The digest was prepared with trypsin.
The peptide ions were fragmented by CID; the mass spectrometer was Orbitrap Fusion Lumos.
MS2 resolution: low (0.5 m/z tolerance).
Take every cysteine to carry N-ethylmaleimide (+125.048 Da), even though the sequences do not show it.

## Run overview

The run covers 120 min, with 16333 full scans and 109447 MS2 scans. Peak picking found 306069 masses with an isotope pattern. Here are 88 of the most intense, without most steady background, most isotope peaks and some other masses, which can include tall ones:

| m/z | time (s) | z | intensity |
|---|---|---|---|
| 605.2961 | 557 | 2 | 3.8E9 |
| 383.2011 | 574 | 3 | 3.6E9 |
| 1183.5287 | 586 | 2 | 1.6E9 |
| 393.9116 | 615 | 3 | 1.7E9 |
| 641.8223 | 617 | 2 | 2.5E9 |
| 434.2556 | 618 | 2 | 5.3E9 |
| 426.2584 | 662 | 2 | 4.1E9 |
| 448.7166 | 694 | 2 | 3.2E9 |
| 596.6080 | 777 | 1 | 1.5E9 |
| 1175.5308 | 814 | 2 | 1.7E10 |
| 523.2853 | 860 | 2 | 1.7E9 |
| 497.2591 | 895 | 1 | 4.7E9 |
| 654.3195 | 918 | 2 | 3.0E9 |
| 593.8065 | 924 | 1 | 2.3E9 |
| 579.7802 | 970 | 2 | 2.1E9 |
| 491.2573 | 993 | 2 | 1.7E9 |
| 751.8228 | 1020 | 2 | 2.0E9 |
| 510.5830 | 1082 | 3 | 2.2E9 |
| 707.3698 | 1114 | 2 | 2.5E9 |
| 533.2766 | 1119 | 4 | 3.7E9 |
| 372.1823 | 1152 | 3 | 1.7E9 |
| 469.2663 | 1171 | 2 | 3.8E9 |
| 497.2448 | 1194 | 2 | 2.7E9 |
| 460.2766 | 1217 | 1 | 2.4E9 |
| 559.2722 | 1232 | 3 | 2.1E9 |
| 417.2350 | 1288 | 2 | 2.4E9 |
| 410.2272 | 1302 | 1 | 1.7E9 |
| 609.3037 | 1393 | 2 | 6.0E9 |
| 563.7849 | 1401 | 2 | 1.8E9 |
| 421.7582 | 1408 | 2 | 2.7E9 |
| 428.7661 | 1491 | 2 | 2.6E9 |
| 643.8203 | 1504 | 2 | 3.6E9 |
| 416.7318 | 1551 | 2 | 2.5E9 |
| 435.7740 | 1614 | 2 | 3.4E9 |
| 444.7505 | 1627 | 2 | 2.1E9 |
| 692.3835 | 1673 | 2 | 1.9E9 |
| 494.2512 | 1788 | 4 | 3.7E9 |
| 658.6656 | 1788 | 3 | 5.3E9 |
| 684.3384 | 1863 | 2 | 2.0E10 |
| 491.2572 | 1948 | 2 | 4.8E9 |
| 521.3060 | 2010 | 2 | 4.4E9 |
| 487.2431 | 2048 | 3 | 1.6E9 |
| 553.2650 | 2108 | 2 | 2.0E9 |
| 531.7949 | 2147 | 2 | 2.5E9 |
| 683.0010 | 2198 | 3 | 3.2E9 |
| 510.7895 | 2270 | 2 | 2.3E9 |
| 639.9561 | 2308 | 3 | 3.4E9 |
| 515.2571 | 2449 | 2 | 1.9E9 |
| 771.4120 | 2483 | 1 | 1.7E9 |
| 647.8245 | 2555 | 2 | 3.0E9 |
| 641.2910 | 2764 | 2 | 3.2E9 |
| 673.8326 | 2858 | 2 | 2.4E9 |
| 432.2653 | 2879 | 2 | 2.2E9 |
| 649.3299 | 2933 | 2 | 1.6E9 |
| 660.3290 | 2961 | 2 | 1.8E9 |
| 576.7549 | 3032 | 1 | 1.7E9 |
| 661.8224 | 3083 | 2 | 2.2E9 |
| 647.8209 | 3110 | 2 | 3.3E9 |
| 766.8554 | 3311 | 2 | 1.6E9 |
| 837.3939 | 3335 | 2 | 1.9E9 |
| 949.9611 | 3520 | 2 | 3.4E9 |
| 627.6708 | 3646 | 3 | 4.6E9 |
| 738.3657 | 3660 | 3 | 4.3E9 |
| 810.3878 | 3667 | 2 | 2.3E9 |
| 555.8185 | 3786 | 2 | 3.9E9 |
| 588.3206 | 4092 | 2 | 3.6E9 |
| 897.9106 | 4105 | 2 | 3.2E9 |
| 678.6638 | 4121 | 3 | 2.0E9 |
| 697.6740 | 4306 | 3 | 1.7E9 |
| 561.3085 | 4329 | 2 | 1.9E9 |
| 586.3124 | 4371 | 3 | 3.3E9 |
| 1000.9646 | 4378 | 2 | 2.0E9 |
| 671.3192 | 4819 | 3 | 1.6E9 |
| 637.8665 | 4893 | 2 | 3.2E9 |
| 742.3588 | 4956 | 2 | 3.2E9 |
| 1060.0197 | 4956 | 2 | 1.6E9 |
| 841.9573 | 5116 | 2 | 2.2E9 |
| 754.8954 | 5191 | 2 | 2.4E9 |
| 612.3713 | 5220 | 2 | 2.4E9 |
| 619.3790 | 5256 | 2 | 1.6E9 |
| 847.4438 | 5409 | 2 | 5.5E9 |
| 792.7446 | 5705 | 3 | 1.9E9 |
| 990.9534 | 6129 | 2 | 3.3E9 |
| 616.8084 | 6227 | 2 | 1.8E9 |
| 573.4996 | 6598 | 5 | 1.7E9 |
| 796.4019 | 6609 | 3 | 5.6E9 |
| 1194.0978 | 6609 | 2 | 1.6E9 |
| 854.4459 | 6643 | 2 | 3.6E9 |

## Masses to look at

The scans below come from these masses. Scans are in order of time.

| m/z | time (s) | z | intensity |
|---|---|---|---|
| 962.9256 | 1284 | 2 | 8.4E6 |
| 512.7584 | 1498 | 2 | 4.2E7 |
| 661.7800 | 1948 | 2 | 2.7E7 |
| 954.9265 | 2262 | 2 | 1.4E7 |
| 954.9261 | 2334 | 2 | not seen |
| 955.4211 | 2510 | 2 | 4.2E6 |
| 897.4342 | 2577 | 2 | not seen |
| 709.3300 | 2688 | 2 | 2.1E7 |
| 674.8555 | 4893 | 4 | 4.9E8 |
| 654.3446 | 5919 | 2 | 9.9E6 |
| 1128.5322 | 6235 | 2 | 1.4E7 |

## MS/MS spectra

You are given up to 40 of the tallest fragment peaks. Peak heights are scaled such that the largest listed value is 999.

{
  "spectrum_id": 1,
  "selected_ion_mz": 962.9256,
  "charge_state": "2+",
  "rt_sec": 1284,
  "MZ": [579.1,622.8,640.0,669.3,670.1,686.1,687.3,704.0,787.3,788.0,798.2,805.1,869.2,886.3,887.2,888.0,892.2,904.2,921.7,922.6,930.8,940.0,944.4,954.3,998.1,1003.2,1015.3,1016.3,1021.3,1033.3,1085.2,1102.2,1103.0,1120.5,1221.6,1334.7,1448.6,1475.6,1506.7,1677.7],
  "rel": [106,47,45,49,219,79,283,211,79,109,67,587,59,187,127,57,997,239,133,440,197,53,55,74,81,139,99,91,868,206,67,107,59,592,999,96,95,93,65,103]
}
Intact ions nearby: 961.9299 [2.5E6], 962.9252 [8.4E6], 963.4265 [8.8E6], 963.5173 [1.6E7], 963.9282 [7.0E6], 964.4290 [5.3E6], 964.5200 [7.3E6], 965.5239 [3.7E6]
Candidate sequences: {"GSANM[Oxidation]NITVESPEESDTK": "99%"}
Fragment annotation:
m/z 579.1: y5
m/z 686.1: b7-H2O
m/z 687.3: b7-NH3
m/z 704.0: b7
m/z 788.0: b8-NH3 or y7-NH3
m/z 798.2: y14++
m/z 805.1: b8 or y7
m/z 886.3: b9-H2O
m/z 887.2: b9-H2O iso1
m/z 892.2: y8
m/z 904.2: b9
m/z 1003.2: y9-H2O
m/z 1015.3: b10-H2O
m/z 1021.3: y9
m/z 1033.3: b10
m/z 1120.5: y10
m/z 1221.6: y11
m/z 1334.7: y12
m/z 1448.6: y13
m/z 1475.6: b14
m/z 1677.7: b16

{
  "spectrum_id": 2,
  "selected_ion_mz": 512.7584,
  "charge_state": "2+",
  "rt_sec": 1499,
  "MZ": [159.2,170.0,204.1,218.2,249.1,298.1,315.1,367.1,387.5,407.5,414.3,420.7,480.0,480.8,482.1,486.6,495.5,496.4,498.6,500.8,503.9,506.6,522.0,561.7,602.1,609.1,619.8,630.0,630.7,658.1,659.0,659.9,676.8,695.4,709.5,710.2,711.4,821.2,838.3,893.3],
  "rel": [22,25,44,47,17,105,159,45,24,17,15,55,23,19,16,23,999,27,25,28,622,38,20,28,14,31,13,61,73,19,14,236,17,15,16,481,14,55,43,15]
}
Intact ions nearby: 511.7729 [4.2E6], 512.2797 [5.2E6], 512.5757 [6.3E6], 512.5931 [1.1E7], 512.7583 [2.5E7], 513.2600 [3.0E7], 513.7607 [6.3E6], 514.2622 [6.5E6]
Candidate sequences: {"WQTELYGK": "99%"}
Fragment annotation:
m/z 204.1: y2
m/z 298.1: b2-NH3
m/z 315.1: b2
m/z 367.1: y3
m/z 480.0: y4
m/z 503.9: parent-H2O++
m/z 609.1: y5
m/z 710.2: y6
m/z 711.4: y6 iso1
m/z 838.3: y7

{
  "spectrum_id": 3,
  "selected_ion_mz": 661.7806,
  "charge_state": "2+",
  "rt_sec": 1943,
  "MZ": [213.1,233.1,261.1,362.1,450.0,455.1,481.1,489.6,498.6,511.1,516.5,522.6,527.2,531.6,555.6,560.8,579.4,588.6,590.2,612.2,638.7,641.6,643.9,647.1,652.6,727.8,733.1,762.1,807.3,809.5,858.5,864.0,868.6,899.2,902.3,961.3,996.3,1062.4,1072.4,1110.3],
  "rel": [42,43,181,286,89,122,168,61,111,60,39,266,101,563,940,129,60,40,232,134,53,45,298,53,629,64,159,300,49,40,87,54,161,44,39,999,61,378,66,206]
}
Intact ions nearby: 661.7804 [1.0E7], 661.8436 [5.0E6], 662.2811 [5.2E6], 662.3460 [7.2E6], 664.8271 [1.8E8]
Candidate sequences: {"METPGCTTAMR": "99%"}
Fragment annotation:
m/z 233.1: a2
m/z 261.1: b2
m/z 362.1: b3
m/z 481.1: y8++
m/z 522.6: y9-H2O++
m/z 531.6: y9++
m/z 579.4: y5
m/z 652.6: parent-H2O++
m/z 807.3: y6
m/z 961.3: y8
m/z 1062.4: y9

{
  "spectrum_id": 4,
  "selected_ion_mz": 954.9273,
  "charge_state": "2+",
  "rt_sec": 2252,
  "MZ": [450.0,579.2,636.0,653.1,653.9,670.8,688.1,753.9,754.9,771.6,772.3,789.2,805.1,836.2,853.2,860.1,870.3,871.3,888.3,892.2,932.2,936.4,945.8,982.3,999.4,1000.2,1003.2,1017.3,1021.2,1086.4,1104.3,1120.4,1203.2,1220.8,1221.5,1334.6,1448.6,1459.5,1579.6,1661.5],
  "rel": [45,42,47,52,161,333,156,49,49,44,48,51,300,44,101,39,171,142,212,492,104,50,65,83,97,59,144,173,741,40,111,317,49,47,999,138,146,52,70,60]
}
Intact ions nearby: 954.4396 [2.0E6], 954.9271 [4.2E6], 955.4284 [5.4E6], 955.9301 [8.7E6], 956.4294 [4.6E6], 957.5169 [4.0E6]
Compared with scan 1, this peptide measures about 16.00 Da lighter. Recurring here: scan 1's y5, y8, y9, y10, y11, y12 and y13. Moved by the same mass: that scan's b7 to 688.1, b9 to 888.3, b10 to 1017.3, b14 to 1459.5, b16 to 1661.5.
Candidate sequences: {"GSANMNITVESPEESDTK": "99%"}
Fragment annotation:
m/z 450.0: y4
m/z 579.2: y5
m/z 688.1: b7
m/z 772.3: b8-NH3
m/z 789.2: b8
m/z 805.1: y7
m/z 870.3: b9-H2O
m/z 888.3: b9
m/z 892.2: y8
m/z 945.8: parent-H2O++
m/z 999.4: b10-H2O
m/z 1003.2: y9-H2O
m/z 1017.3: b10
m/z 1021.2: y9
m/z 1086.4: b11-H2O
m/z 1104.3: b11
m/z 1120.4: y10
m/z 1203.2: y11-H2O
m/z 1221.5: y11
m/z 1334.6: y12
m/z 1448.6: y13
m/z 1459.5: b14
m/z 1579.6: y14
m/z 1661.5: b16

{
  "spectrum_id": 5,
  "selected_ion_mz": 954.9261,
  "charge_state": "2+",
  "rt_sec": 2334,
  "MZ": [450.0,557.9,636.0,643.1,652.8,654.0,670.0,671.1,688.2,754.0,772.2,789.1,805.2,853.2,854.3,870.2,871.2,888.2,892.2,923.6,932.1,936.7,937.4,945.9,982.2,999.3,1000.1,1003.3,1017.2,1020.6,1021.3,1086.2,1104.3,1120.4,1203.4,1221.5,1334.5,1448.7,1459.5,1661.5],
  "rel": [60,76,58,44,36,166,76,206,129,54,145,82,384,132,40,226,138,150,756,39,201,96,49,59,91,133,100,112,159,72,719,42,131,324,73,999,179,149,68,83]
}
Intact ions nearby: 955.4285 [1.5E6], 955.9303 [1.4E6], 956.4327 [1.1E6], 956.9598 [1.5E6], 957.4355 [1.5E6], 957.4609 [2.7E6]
Same precursor as scan 4. Recurring here: that scan's y4, y7, y8, y9, y10, y11, y12 and y13.
Candidate sequences: {"GSANMNITVESPEESDTK": "99%"}
Fragment annotation:
m/z 450.0: y4
m/z 670.0: b7-H2O
m/z 671.1: b7-NH3
m/z 688.2: b7
m/z 772.2: b8-NH3
m/z 789.1: b8
m/z 805.2: y7
m/z 870.2: b9-H2O
m/z 871.2: b9-H2O iso1
m/z 888.2: b9
m/z 892.2: y8
m/z 945.9: parent-H2O++
m/z 999.3: b10-H2O
m/z 1000.1: b10-H2O iso1
m/z 1003.3: y9-H2O
m/z 1017.2: b10
m/z 1021.3: y9
m/z 1104.3: b11
m/z 1120.4: y10
m/z 1203.4: y11-H2O
m/z 1221.5: y11
m/z 1334.5: y12
m/z 1448.7: y13
m/z 1459.5: b14
m/z 1661.5: b16

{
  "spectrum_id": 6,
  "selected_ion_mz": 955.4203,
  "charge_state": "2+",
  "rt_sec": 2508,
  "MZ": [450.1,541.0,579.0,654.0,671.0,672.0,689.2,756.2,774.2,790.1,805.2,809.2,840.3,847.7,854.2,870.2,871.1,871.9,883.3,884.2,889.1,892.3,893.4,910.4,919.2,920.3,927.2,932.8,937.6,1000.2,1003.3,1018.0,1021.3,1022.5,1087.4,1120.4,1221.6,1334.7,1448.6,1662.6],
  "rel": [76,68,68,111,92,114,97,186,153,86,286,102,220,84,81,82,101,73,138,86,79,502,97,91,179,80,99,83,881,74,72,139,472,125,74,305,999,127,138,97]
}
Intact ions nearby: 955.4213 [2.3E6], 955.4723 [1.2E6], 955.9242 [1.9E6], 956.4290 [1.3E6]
Relative to scan 4, this peptide measures about 0.99 Da heavier. Recurring here: that scan's y5, y7, y8, y9, y10, y11, y12 and y13.
Candidate sequences: {"GSAN[Deamidated]MNITVESPEESDTK": "90%"}
Fragment annotation:
m/z 450.1: y4
m/z 579.0: y5
m/z 689.2: b7
m/z 790.1: b8 or y14++
m/z 805.2: y7
m/z 847.7: y15++
m/z 883.3: y16++
m/z 889.1: b9
m/z 892.3: y8
m/z 893.4: y8 iso1
m/z 927.2: y17++
m/z 1000.2: b10-H2O
m/z 1003.3: y9-H2O
m/z 1021.3: y9
m/z 1022.5: y9 iso1
m/z 1087.4: b11-H2O
m/z 1120.4: y10
m/z 1221.6: y11
m/z 1334.7: y12
m/z 1448.6: y13
m/z 1662.6: b16

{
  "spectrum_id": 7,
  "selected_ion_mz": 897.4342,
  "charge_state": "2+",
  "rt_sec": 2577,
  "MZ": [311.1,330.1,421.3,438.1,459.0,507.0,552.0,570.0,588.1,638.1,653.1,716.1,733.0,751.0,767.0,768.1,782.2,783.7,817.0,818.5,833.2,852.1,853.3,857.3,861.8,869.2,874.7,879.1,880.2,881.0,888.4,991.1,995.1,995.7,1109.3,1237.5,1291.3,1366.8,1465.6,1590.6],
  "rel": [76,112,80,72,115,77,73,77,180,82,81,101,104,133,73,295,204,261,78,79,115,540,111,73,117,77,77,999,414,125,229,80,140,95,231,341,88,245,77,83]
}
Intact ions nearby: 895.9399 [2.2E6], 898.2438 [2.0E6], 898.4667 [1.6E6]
Candidate sequences: {"NITVEGANGGLDTNYAGK": "99%"}
Fragment annotation:
m/z 311.1: b3-H2O
m/z 421.3: y4-NH3
m/z 438.1: y4
m/z 552.0: y5
m/z 653.1: y6
m/z 768.1: y7
m/z 782.2: b8-NH3
m/z 783.7: y16++
m/z 888.4: parent-H2O++
m/z 995.1: y10
m/z 1109.3: y11
m/z 1237.5: y13
m/z 1366.8: y14
m/z 1465.6: y15
m/z 1590.6: b16

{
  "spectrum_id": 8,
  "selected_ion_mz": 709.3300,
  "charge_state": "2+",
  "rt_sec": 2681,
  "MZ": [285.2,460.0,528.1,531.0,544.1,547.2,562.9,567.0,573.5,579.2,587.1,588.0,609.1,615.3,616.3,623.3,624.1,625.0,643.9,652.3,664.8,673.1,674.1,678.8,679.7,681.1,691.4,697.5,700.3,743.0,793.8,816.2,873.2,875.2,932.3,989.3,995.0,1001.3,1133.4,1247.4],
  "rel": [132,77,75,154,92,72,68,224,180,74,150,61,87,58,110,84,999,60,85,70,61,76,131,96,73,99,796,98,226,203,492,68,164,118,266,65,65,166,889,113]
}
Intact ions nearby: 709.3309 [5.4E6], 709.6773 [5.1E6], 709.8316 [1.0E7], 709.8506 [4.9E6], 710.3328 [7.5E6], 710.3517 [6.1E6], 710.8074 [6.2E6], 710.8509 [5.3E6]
Candidate sequences: {"AVNPYGDGLACGR": "99%"}
Fragment annotation:
m/z 285.2: b3
m/z 460.0: y3
m/z 528.1: b5-NH3
m/z 531.0: y4
m/z 567.0: y10++
m/z 615.3: y11-H2O++
m/z 624.1: y11++
m/z 643.9: y5
m/z 664.8: y12-H2O++
m/z 674.1: y12++
m/z 700.3: parent-H2O++
m/z 816.2: y7
m/z 873.2: y8
m/z 1133.4: y10
m/z 1247.4: y11

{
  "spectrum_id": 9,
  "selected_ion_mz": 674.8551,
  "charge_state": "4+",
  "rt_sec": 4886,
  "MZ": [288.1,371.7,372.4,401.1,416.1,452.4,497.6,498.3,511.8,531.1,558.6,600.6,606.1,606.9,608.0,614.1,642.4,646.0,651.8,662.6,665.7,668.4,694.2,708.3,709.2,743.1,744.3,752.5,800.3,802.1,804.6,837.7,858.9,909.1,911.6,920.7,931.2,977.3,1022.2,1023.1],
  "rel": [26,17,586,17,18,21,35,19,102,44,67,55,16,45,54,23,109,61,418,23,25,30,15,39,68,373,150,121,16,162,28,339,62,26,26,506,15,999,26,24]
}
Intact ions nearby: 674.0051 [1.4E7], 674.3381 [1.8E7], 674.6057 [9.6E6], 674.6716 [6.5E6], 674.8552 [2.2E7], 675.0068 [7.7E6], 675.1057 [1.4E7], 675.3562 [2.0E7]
Candidate sequences: {"ALVEAMGHNVPIVLHGGSGIPDDQIR at M+1": "90%"}
Fragment annotation:
m/z 288.1: y2
m/z 372.4: y6++
m/z 416.1: y3
m/z 511.8: b10++
m/z 531.1: y4
m/z 558.6: y16+++
m/z 646.0: y5
m/z 651.8: b20+++
m/z 743.1: y6
m/z 744.3: y6 iso1
m/z 837.7: y16++ or y24+++
m/z 920.7: b19++
m/z 977.3: b20++
m/z 1022.2: b10

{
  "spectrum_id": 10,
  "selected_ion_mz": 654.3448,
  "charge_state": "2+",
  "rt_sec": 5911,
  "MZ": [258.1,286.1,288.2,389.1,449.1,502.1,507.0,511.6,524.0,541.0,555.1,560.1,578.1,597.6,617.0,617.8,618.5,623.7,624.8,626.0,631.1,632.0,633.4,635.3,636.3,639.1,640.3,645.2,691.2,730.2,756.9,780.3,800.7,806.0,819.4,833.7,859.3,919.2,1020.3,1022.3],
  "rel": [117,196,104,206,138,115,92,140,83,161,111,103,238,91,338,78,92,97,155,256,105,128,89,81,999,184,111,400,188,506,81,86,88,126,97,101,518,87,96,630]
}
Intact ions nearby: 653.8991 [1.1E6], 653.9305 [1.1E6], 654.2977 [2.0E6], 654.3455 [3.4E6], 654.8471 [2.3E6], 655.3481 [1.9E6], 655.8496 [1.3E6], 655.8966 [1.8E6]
Candidate sequences: {"DGLYELDLTLR": "99%"}
Fragment annotation:
m/z 258.1: a3
m/z 286.1: b3
m/z 288.2: y2
m/z 389.1: y3
m/z 449.1: b4
m/z 502.1: y4
m/z 511.6: y8++
m/z 560.1: b5-H2O
m/z 578.1: b5
m/z 617.0: y5
m/z 645.2: parent-H2O++
m/z 691.2: b6
m/z 730.2: y6
m/z 859.3: y7
m/z 919.2: b8
m/z 1020.3: b9
m/z 1022.3: y8

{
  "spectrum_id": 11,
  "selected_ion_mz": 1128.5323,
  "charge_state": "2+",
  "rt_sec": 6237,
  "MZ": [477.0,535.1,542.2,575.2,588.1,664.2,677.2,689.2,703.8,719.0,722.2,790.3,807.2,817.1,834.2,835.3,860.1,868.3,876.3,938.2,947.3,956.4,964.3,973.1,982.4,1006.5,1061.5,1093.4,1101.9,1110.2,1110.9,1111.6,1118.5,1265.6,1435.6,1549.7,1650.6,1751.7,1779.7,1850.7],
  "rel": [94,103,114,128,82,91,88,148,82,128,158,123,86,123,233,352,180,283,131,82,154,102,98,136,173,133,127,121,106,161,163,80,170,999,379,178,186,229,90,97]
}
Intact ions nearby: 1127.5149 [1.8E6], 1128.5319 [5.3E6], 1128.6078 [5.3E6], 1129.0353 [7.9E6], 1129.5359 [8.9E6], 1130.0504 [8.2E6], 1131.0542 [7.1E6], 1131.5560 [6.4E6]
Candidate sequences: {"EDFITTNGIFGNLDNQAMQK": "99%"}
Fragment annotation:
m/z 477.0: y4
m/z 588.1: b5-H2O or y5-NH3
m/z 689.2: b6-H2O
m/z 719.0: y6
m/z 834.2: y7
m/z 860.1: b8-H2O
m/z 876.3: y16++
m/z 947.3: y8
m/z 1006.5: y18++
m/z 1061.5: y9
m/z 1118.5: y10
m/z 1265.6: y11
m/z 1435.6: y13
m/z 1549.7: y14
m/z 1650.6: y15
m/z 1751.7: y16
m/z 1779.7: b16
m/z 1850.7: b17

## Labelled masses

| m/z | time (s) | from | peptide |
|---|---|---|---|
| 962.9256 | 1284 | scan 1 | GSANM[Oxidation]NITVESPEESDTK |
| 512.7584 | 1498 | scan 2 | WQTELYGK |
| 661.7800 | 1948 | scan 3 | METPGCTTAMR |
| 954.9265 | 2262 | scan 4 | GSANMNITVESPEESDTK |
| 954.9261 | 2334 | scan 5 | GSANMNITVESPEESDTK |
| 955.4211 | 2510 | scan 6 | GSAN[Deamidated]MNITVESPEESDTK |
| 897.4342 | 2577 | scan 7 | NITVEGANGGLDTNYAGK |
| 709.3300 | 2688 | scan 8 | AVNPYGDGLACGR |
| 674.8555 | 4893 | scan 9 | ALVEAMGHNVPIVLHGGSGIPDDQIR at M+1 |
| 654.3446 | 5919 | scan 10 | DGLYELDLTLR |
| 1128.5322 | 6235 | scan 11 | EDFITTNGIFGNLDNQAMQK |